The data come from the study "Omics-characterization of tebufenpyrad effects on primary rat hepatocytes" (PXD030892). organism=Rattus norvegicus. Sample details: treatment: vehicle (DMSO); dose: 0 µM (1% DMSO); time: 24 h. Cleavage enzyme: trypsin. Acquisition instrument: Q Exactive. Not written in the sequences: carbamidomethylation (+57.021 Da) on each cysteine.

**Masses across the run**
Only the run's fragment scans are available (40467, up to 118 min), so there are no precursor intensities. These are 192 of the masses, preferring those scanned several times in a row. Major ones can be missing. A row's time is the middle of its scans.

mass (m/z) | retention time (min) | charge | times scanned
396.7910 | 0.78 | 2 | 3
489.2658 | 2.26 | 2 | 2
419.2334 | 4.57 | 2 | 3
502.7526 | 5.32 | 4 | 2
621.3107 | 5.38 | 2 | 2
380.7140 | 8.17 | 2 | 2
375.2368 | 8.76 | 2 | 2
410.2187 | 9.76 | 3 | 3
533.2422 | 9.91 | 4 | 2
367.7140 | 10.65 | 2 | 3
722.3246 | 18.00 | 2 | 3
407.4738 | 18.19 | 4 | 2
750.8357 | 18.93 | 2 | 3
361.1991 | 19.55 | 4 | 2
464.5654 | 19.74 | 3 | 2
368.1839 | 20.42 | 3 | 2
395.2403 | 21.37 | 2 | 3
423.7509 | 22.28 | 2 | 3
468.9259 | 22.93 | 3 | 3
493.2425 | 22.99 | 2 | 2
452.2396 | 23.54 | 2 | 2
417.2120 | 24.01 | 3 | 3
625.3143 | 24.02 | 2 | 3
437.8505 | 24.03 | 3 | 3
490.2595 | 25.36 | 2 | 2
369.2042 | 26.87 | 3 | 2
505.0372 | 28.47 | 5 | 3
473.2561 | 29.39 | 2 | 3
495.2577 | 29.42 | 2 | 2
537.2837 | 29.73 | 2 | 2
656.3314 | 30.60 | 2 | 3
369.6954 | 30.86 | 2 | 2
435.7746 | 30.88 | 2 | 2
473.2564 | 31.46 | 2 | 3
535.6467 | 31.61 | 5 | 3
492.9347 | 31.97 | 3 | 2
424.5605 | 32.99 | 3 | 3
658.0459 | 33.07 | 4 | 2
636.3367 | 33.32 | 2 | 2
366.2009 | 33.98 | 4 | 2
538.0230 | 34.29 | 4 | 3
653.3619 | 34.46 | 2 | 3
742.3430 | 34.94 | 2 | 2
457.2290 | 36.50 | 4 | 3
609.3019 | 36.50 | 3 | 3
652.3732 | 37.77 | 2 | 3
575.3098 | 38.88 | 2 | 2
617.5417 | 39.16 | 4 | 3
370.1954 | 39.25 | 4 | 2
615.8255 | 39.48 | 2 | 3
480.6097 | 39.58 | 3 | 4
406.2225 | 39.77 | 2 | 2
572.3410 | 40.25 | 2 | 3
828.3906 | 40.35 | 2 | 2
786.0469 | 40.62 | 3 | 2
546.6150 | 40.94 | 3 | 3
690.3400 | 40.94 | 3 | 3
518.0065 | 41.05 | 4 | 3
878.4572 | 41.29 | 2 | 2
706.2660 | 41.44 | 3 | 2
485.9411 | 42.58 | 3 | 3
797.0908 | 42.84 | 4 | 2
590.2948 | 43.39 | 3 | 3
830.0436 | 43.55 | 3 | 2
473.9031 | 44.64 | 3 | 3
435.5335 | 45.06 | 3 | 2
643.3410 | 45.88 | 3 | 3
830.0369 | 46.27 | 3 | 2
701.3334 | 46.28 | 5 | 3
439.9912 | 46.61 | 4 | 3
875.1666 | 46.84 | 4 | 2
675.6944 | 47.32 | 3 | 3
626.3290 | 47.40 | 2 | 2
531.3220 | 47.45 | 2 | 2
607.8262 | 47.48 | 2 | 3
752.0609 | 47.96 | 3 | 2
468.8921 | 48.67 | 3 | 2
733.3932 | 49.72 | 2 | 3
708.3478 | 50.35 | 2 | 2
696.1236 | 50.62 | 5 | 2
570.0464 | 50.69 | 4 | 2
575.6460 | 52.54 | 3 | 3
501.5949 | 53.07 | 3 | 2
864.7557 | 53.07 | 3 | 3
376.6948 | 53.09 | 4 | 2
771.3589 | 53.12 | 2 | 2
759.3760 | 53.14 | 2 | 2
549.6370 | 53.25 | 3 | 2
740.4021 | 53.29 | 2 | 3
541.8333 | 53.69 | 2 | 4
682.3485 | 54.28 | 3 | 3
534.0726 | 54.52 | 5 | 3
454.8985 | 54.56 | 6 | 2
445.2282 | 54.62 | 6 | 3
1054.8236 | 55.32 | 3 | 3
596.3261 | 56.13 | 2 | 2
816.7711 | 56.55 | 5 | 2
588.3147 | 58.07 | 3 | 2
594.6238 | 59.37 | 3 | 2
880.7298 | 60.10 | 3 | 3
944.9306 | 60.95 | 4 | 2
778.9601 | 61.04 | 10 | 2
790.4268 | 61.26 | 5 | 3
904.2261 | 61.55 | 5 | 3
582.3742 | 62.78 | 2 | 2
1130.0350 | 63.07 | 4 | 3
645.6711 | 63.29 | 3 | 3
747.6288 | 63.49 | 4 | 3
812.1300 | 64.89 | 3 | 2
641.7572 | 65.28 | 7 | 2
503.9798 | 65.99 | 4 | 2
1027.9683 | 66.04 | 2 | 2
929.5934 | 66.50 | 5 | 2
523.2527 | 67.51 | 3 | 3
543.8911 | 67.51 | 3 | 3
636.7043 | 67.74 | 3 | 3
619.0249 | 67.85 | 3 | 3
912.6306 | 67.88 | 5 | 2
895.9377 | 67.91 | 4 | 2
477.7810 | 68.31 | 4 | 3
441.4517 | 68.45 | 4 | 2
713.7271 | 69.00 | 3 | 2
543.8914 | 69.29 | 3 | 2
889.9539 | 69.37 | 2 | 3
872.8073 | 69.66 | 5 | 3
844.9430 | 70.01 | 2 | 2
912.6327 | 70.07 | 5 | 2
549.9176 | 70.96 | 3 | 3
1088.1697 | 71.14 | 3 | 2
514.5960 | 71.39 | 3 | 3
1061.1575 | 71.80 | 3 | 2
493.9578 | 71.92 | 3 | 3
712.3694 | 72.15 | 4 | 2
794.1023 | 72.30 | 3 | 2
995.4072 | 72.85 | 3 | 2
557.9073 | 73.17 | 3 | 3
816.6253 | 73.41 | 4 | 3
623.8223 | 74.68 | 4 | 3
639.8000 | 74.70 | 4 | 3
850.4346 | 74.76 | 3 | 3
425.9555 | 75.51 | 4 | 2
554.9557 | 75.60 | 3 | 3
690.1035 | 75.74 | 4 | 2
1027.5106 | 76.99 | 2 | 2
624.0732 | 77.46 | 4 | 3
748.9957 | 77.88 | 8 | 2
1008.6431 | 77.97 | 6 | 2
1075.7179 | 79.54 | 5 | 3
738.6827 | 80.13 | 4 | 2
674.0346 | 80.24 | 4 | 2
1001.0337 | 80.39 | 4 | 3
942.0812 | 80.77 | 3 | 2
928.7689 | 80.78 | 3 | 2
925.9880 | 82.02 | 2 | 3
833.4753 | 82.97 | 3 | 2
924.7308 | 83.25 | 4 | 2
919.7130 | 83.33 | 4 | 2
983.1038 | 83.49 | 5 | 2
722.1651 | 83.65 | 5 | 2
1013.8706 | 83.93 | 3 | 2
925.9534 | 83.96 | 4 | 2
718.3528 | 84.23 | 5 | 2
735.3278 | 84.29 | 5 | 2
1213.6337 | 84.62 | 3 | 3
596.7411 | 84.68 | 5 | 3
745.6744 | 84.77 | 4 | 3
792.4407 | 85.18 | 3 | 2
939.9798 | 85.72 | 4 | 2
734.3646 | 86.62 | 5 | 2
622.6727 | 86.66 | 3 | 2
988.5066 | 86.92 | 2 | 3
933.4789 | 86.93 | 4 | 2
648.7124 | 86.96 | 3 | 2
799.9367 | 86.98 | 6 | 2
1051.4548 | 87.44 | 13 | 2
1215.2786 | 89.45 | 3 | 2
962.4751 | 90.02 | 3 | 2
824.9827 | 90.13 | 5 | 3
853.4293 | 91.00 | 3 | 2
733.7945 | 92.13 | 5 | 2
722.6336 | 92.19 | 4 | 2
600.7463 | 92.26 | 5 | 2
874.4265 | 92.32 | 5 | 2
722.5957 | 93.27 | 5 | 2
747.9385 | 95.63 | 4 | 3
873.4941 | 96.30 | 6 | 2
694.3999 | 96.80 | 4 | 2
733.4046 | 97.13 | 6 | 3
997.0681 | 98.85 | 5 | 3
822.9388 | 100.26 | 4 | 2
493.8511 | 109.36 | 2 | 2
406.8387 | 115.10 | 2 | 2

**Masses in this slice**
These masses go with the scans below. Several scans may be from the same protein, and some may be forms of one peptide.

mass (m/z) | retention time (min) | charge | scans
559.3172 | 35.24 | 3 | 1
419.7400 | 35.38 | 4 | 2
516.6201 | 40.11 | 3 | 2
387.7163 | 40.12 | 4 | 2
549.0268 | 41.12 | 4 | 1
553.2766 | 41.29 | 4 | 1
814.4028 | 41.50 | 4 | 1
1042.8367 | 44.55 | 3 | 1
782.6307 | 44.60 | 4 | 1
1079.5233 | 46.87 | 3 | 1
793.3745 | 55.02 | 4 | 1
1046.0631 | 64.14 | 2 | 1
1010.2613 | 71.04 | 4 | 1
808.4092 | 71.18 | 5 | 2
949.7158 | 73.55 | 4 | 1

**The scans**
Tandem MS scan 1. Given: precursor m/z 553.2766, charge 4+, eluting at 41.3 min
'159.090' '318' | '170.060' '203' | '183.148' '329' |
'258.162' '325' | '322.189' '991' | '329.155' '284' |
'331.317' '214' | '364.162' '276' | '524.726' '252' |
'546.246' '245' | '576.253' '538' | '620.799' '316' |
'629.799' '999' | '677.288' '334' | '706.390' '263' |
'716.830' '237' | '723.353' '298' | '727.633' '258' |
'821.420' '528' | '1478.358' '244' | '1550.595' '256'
Proposed peptides:
#1 LKAYLM(ox)SQPLAYHTPDCGK at M+1, good
Protein: a variant or close relative of Betaine--homocysteine S-methyltransferase 1 (Bhmt, O09171)
Annotated peaks:
y3 364.16
y9++ 524.73
y11++ 629.80
y6 677.29

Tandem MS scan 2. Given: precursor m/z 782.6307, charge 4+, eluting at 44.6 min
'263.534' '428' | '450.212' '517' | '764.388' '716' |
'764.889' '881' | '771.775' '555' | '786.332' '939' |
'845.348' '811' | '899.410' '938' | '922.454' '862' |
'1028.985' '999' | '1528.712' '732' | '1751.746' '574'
Proposed peptides:
#1 QVADEGDALVAGGVSQTPSYLSCKSETEVK at M+2, tentative
Protein: Betaine--homocysteine S-methyltransferase 1 (Bhmt, O09171), if the peptide is right
Annotated peaks:
b8 786.33
b9 899.41
y16++ 922.45
y19++ 1028.99

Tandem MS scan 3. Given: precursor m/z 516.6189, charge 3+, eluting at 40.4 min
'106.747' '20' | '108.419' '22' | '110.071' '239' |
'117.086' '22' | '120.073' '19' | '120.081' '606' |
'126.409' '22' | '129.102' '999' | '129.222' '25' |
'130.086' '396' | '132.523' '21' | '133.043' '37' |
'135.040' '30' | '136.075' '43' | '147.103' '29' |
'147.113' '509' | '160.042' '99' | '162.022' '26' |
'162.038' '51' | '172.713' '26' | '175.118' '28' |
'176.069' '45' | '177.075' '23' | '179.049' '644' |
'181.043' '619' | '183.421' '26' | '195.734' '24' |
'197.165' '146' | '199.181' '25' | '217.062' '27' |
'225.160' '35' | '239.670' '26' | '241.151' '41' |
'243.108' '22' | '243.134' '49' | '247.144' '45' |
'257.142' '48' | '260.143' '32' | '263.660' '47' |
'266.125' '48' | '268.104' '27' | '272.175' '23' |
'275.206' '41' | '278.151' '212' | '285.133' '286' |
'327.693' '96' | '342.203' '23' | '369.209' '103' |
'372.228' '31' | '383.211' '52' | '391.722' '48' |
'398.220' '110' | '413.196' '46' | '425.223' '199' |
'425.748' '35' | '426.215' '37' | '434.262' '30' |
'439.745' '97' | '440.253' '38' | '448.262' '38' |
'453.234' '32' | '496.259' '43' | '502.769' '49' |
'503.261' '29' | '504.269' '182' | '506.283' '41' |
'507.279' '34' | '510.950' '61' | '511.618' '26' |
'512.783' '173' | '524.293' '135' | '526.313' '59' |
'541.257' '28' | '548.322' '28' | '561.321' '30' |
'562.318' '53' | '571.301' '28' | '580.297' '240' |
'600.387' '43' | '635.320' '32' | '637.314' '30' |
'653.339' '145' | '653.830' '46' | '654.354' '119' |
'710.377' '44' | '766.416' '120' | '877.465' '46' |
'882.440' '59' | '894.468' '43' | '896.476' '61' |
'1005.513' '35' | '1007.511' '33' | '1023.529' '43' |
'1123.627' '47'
Proposed peptides:
#1 KIFHQQLEVFMK, firm
Protein: Betaine--homocysteine S-methyltransferase 1 (Bhmt, O09171)
Annotated peaks:
imm H 110.07
imm F 120.08
y1-H2O 129.10
y1-NH3 130.09
y1 147.11
b2-NH3 225.16
LE internal 243.13
VF internal 247.14
FH-CO internal 257.14
y2-H2O 260.14
b4++ 263.66
HQ internal 266.13
y2 278.15
FH internal 285.13
b5++ 327.69
LEV internal 342.20
b3-NH3 372.23
b6-NH3++ 383.21
b6++ 391.72
IFH internal 398.22
FHQ internal 413.20
y3 425.22
b7-NH3++ 439.75
b7++ 448.26
y8-H2O++ 502.77
y8-NH3++ 503.26
b8-NH3++ 504.27
y4-H2O 506.28
precursor-NH3+++ 510.95
b8++ 512.78
y4 524.29
b4 526.31
b9++ 562.32
y9-H2O++ 571.30
y9++ 580.30
y5-H2O 635.32
y5 653.34
y10++ 653.83
y11++ 710.38
y6 766.42
y7 894.47
y8-NH3 1005.51
b9 1123.63

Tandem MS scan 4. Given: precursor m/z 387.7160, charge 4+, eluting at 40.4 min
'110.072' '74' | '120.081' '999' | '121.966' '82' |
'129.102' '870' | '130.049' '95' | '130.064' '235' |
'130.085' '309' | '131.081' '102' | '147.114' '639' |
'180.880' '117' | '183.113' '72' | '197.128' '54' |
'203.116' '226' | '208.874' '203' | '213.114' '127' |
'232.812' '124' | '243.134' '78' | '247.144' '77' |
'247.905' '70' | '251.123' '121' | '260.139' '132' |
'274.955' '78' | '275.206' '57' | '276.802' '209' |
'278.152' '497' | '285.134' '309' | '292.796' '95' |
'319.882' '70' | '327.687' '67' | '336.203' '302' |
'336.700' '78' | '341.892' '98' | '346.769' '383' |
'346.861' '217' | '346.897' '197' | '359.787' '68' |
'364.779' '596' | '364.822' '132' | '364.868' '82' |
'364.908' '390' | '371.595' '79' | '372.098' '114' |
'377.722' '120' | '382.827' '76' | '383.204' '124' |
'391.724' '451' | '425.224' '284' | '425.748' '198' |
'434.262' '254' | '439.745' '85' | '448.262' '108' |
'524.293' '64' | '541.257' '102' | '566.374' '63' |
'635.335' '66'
The same neutral mass as scan 3, in a different charge state and at about the same time. Recurring here: scan 3's b5++, b6++, b7++, y1, y2, y3 and y4.
Proposed peptides:
#1 KIFHQQLEVFMK, firm
Protein: Betaine--homocysteine S-methyltransferase 1 (Bhmt, O09171)
Annotated peaks:
imm H 110.07
imm F 120.08
y1-H2O 129.10
y1-NH3 130.09
y1 147.11
y3++ 213.11
y2 278.15
b5++ 327.69
b6-NH3++ 383.20
b6++ 391.72
y3 425.22
b7-NH3++ 439.75
b7++ 448.26
y4 524.29
FHQQ internal 541.26

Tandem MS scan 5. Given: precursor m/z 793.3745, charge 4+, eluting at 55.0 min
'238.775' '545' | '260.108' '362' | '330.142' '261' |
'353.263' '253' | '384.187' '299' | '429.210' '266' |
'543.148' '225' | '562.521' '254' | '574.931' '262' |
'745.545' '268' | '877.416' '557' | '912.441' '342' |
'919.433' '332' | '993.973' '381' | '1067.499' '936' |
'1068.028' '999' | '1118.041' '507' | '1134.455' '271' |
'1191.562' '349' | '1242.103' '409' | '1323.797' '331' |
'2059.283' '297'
Proposed peptides:
#1 AGSNVMQTFTFYASEDKLEN(deam)RGNYVAEK, tentative
#2 AGSNVMQTFTFYASEDKLENRGN(deam)YVAEK, speculative
These differ only in where the modification sits.
Protein: Betaine--homocysteine S-methyltransferase 1 (Bhmt, O09171), if the peptide is right
Annotated peaks, assuming the first:
b4 330.14
b5 429.21
y16++ 912.44
y17++ 993.97
y18++ 1067.50
y19++ 1118.04
y20++ 1191.56
y21++ 1242.10

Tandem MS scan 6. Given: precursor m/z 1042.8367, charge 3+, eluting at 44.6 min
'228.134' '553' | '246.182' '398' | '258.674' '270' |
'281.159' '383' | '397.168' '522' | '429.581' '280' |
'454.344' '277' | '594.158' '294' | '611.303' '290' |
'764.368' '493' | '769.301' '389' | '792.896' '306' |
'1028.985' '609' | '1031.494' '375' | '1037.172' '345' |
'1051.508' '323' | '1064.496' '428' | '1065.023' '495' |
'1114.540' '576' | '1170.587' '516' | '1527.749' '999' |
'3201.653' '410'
Proposed peptides:
#1 QVADEGDALVAGGVSQTPSYLSCKSETEVK at M+1, tentative
Protein: Betaine--homocysteine S-methyltransferase 1 (Bhmt, O09171), if the peptide is right
Annotated peaks:
b2 228.13
y2 246.18
b3-H2O 281.16
b4-NH3 397.17
y13++ 764.37
b8-NH3 769.30
y19++ 1028.99
b11-H2O 1051.51
y20++ 1064.50
y22++ 1170.59
y13 1527.75

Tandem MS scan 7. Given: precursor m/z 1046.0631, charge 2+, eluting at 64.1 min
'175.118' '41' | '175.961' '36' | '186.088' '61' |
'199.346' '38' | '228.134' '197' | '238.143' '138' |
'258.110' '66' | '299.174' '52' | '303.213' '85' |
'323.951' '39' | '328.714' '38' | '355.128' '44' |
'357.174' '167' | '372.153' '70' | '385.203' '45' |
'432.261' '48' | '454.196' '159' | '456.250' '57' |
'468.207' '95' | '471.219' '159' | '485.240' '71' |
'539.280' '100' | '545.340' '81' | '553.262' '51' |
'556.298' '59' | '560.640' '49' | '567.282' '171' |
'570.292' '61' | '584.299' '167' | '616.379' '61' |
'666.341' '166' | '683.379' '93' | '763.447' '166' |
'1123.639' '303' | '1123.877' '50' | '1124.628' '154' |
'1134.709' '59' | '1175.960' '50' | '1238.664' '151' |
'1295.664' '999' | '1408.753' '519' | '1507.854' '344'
Proposed peptides:
#1 LNAGEVVIGDGGFVFALEKR, firm
Protein: Betaine--homocysteine S-methyltransferase 1 (Bhmt, O09171)
Annotated peaks:
y1 175.12
NA internal 186.09
b2 228.13
AGE internal 258.11
b3 299.17
y2 303.21
NAGE internal 372.15
y3 432.26
b5-NH3 468.21
b5 485.24
y4 545.34
b6-NH3 567.28
b6 584.30
y5 616.38
b7-NH3 666.34
b7 683.38
y6 763.45
y10 1123.64
y11 1238.66
y12 1295.66
y13 1408.75
y14 1507.85

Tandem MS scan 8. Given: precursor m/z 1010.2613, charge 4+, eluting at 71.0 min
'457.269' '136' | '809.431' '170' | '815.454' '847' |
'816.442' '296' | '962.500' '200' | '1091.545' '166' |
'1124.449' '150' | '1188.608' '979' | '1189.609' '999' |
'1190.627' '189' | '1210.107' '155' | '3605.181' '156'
Proposed peptides:
#1 LKAYLMSQPLAYHTPDCGKQGFIDLPEFPFGLEPR at M+2, tentative
Protein: a variant or close relative of Betaine--homocysteine S-methyltransferase 1 (Bhmt, O09171), if the peptide is right
Annotated peaks:
b14++ 809.43
y7 815.45
y8 962.50
y9 1091.55
y10 1188.61
y10 M+1 1189.61
y21++ 1210.11

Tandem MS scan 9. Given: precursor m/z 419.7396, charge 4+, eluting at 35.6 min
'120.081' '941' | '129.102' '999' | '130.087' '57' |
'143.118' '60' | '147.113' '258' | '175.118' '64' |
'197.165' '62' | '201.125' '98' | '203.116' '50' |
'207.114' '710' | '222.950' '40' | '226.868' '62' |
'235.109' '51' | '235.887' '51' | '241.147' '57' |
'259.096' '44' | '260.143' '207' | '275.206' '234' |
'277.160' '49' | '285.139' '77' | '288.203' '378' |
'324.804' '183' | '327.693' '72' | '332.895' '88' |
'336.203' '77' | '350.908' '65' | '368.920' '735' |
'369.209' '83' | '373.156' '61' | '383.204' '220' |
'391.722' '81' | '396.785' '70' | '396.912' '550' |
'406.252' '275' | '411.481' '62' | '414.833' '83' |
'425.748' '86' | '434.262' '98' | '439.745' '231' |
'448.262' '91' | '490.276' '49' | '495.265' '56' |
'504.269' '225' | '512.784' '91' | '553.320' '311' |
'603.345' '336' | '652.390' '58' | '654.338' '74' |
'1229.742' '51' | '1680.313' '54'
Relative to scan 4, the neutral mass is about 128.09 Da heavier. Recurring here: that scan's b5++, b6++, b7++ and y1. Moved by the same mass, divided by the ion's charge: scan 4's y2 to 406.25 (y3 here), y3 to 553.32 (y4 here), y3++ to 277.16 (y4++ here), y4 to 652.39 (y5 here).
Proposed peptides:
#1 KIFHQQLEVFMKK, firm
Protein: Betaine--homocysteine S-methyltransferase 1 (Bhmt, O09171)
Annotated peaks:
imm F 120.08
y1-H2O 129.10
y1-NH3 130.09
y1 147.11
y2 275.21
y4++ 277.16
b5++ 327.69
b6-NH3++ 383.20
b6++ 391.72
y3 406.25
b7-NH3++ 439.75
b7++ 448.26
b8-NH3++ 504.27
b8++ 512.78
y4 553.32
y5 652.39

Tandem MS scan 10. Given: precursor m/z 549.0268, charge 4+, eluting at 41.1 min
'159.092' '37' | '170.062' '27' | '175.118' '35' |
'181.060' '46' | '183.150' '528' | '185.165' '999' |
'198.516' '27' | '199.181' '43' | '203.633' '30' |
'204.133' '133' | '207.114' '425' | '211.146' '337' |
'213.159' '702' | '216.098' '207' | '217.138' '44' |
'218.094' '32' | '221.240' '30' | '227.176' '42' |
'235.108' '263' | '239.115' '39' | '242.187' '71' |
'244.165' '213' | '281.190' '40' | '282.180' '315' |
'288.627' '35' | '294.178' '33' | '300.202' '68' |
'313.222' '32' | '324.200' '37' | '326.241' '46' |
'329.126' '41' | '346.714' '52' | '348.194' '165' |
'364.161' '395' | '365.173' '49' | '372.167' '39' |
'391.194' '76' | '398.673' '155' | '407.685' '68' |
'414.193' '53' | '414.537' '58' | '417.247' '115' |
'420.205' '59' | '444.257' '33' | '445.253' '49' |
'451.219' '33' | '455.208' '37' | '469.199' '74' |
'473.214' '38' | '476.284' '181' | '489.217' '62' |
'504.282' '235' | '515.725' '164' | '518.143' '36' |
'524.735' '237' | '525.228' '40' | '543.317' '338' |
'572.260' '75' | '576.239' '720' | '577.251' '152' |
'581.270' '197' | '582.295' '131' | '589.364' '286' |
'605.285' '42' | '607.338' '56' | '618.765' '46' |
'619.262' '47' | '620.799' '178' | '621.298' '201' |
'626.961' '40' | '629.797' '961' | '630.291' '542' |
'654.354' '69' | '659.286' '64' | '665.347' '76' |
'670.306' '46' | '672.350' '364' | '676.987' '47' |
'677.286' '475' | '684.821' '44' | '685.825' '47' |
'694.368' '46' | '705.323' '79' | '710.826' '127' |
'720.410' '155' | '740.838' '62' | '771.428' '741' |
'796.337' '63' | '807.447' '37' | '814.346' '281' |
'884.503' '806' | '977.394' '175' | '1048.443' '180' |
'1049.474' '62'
Proposed peptides:
#1 LKAYLMSQPLAYHTPDCGK, firm
Protein: a variant or close relative of Betaine--homocysteine S-methyltransferase 1 (Bhmt, O09171)
Annotated peaks:
y2 204.13
b2 242.19
PLA internal 282.18
y5++ 288.63
b3 313.22
AYL internal 348.19
y3 364.16
AYH internal 372.17
y7-H2O++ 398.67
y7++ 407.69
y11+++ 420.21
AYHT internal 473.21
b4 476.28
y8++ 489.22
y9-H2O++ 515.73
y9++ 524.74
y10-H2O++ 572.26
y5 576.24
y10++ 581.27
b5 589.36
y11-H2O++ 620.80
y11-H2O++ M+1 621.30
y11++ 629.80
y6-H2O 659.29
y6 677.29
y12-H2O++ 684.82
b6 720.41
y7-H2O 796.34
b7 807.45
y7 814.35
y9 1048.44

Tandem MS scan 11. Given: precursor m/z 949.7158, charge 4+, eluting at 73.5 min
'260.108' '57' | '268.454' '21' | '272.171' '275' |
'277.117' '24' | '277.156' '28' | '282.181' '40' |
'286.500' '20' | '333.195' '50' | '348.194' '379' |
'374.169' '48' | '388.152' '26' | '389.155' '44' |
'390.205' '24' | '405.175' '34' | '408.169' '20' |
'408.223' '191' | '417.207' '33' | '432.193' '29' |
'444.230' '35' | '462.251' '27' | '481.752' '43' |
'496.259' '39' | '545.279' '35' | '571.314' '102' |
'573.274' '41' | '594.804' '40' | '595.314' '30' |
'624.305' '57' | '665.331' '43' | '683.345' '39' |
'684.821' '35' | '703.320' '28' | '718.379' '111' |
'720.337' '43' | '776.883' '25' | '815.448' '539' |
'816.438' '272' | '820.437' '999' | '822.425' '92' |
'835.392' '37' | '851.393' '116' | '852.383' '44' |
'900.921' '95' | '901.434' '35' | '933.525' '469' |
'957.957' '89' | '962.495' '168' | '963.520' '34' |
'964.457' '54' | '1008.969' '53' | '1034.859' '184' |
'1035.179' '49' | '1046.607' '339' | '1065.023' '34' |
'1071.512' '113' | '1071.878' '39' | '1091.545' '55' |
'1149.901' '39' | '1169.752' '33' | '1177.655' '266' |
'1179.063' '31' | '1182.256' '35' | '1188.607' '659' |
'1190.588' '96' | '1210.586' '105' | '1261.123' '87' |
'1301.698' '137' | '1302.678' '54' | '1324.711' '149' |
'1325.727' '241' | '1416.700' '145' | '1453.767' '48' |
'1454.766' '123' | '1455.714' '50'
Proposed peptides:
#1 AYLMSQPLAYHTPDCGKQGFIDLPEFPFGLEPR at M+1, fair
#2 AYLMSQPLAYHTPDCGKQ(deam)GFIDLPEFPFGLEPR, speculative
Either deamidation, or the instrument picked a heavier isotope.
Protein: a variant or close relative of Betaine--homocysteine S-methyltransferase 1 (Bhmt, O09171)
Annotated peaks, assuming the first:
y2 272.17
y5-H2O++ 277.16
PLA internal 282.18
b3 348.19
PEF internal 374.17
y7++ 408.22
y8++ 481.75
y5 571.31
y10++ 594.80
PLAYHT internal 683.35
y6 718.38
y7 815.45
y8 962.50
y25+++ 964.46
y9 1091.55
y30+++ 1149.90
y10 1188.61
y11 1301.70
y12 1416.70
b13-H2O 1455.71

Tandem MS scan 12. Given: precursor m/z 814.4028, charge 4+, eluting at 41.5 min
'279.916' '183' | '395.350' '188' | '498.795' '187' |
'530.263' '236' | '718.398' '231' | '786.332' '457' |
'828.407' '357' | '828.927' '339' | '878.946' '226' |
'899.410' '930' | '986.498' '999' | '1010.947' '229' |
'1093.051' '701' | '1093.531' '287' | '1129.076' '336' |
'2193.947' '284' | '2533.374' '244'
Proposed peptides:
#1 QVADEGDALVAGGVSQTPSYLSCKSETEVKK at M+1, tentative
Protein: Betaine--homocysteine S-methyltransferase 1 (Bhmt, O09171), if the peptide is right
Annotated peaks:
b8 786.33
y14++ 828.41
y15++ 878.95
b9 899.41
y17++ 986.50
y20++ 1093.05

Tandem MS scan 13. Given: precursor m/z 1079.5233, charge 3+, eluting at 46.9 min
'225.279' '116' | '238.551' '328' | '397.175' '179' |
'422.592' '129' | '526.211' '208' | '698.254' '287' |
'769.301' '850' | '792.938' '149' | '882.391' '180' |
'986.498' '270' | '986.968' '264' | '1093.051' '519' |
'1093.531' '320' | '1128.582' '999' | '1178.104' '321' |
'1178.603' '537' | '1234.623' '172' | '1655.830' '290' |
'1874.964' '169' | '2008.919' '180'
Proposed peptides:
#1 (pyro)-QVADEGDALVAGGVSQTPSYLSCKSETEVKK, good
Protein: Betaine--homocysteine S-methyltransferase 1 (Bhmt, O09171)
Annotated peaks:
b4 397.18
b5 526.21
b7 698.25
b8 769.30
b9 882.39
y17++ 986.50
y20++ 1093.05
y21++ 1128.58
y22++ 1178.10
y10-NH3 1178.60
y23++ 1234.62
y14 1655.83

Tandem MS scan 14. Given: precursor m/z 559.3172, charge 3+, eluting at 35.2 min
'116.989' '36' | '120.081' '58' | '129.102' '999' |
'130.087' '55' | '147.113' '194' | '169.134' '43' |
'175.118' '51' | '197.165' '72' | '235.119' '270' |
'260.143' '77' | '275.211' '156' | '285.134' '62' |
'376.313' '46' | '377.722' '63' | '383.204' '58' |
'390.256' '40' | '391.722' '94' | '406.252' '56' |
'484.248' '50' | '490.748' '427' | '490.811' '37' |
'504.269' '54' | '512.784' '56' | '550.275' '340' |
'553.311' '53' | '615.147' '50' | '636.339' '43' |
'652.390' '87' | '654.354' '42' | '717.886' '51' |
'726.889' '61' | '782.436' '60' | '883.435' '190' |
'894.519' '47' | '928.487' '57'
The same neutral mass as scan 9, at another charge and at about the same time. The peaks in common include that scan's b6++, b8++, y1, y2, y3 and y5.
Proposed peptides:
#1 KIFHQQLEVFMKK, firm
Protein: Betaine--homocysteine S-methyltransferase 1 (Bhmt, O09171)
Annotated peaks:
imm F 120.08
y1-H2O 129.10
y1-NH3 130.09
y1 147.11
y2 275.21
b6-NH3++ 383.20
b6++ 391.72
y3 406.25
b8-NH3++ 504.27
b8++ 512.78
y5 652.39
y11++ 717.89
b6 782.44
y7 894.52

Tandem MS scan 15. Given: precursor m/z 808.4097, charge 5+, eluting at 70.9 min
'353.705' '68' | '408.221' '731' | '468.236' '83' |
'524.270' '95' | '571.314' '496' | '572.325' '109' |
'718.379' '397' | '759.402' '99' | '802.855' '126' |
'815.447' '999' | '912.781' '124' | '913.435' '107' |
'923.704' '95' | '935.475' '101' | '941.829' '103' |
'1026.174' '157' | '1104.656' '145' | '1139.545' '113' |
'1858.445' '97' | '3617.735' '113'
Proposed peptides:
#1 LKAYLMSQPLAYHTPDCGKQGFIDLPEFPFGLEPR at M+2, tentative
Protein: a variant or close relative of Betaine--homocysteine S-methyltransferase 1 (Bhmt, O09171), if the peptide is right
Annotated peaks:
y7++ 408.22
y5 571.31
y6 718.38
y7 815.45
b32-H2O 3617.74

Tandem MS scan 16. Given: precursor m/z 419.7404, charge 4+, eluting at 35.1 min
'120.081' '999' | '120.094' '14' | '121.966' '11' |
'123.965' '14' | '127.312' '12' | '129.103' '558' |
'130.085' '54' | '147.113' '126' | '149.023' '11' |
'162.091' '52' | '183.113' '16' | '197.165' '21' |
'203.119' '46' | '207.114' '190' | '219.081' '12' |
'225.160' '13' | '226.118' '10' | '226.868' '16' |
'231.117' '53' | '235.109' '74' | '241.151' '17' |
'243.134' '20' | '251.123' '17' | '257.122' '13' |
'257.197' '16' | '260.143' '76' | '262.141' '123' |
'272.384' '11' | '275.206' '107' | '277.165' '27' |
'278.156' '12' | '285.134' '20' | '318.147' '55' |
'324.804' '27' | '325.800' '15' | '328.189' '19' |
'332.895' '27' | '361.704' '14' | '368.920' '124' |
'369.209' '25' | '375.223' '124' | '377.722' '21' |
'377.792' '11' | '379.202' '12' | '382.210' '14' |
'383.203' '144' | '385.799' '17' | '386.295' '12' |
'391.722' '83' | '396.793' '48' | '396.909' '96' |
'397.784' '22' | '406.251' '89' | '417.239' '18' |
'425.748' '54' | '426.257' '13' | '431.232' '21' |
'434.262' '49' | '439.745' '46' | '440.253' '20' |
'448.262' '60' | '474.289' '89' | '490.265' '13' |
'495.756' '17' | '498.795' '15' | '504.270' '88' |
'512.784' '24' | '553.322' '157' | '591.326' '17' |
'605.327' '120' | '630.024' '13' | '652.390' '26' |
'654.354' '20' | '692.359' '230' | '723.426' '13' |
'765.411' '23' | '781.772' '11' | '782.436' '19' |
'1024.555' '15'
Same neutral mass as scan 14, in a different charge state and at about the same time. The peaks in common include that scan's b6, b6++, b8++, y1, y2, y3 and y5.
Proposed peptides:
#1 KIFHQQLEVFMKK, firm
Protein: Betaine--homocysteine S-methyltransferase 1 (Bhmt, O09171)
Annotated peaks:
imm F 120.08
y1-H2O 129.10
y1-NH3 130.09
y1 147.11
b2-NH3 225.16
LE internal 243.13
y2-H2O 257.20
MK internal 260.14
y2 275.21
y4++ 277.17
FH internal 285.13
y6-H2O++ 382.21
b6-NH3++ 383.20
b6++ 391.72
y3 406.25
b7-NH3++ 439.75
b7++ 448.26
b8-NH3++ 504.27
b8++ 512.78
y4 553.32
y5 652.39
b11-H2O++ 692.36
b12++ 765.41
b6 782.44
b8 1024.56

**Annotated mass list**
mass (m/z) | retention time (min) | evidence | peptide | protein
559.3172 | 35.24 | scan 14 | KIFHQQLEVFMKK | Bhmt
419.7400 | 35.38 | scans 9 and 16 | KIFHQQLEVFMKK | Bhmt
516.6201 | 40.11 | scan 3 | KIFHQQLEVFMK | Bhmt
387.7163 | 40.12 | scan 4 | KIFHQQLEVFMK | Bhmt
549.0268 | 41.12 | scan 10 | LKAYLMSQPLAYHTPDCGK | a variant or close relative of Bhmt
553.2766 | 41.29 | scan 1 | LKAYLM(ox)SQPLAYHTPDCGK at M+1 | a variant or close relative of Bhmt
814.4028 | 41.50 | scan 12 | QVADEGDALVAGGVSQTPSYLSCKSETEVKK at M+1 (uncertain) | Bhmt, if the peptide is right
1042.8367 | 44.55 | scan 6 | QVADEGDALVAGGVSQTPSYLSCKSETEVK at M+1 (uncertain) | Bhmt, if the peptide is right
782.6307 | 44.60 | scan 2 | QVADEGDALVAGGVSQTPSYLSCKSETEVK at M+2 (uncertain) | Bhmt, if the peptide is right
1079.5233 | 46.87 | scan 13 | (pyro)-QVADEGDALVAGGVSQTPSYLSCKSETEVKK | Bhmt
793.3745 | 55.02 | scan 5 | AGSNVMQTFTFYASEDKLEN(deam)RGNYVAEK (only a guess) | Bhmt, if the peptide is right
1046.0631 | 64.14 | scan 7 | LNAGEVVIGDGGFVFALEKR | Bhmt
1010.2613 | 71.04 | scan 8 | LKAYLMSQPLAYHTPDCGKQGFIDLPEFPFGLEPR at M+2 (uncertain) | a variant or close relative of Bhmt, if the peptide is right
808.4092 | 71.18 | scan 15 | LKAYLMSQPLAYHTPDCGKQGFIDLPEFPFGLEPR at M+2 (uncertain) | a variant or close relative of Bhmt, if the peptide is right
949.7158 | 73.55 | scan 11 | AYLMSQPLAYHTPDCGKQGFIDLPEFPFGLEPR at M+1 (uncertain) | a variant or close relative of Bhmt

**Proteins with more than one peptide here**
- Scans 1, 3, 4, 7, 9, 10, 11, 13, 14 and 16: 6 peptides of Betaine--homocysteine S-methyltransferase 1 (Bhmt, O09171) or of its close relatives. Scans 2, 5, 6, 8, 12 and 15 may belong here too.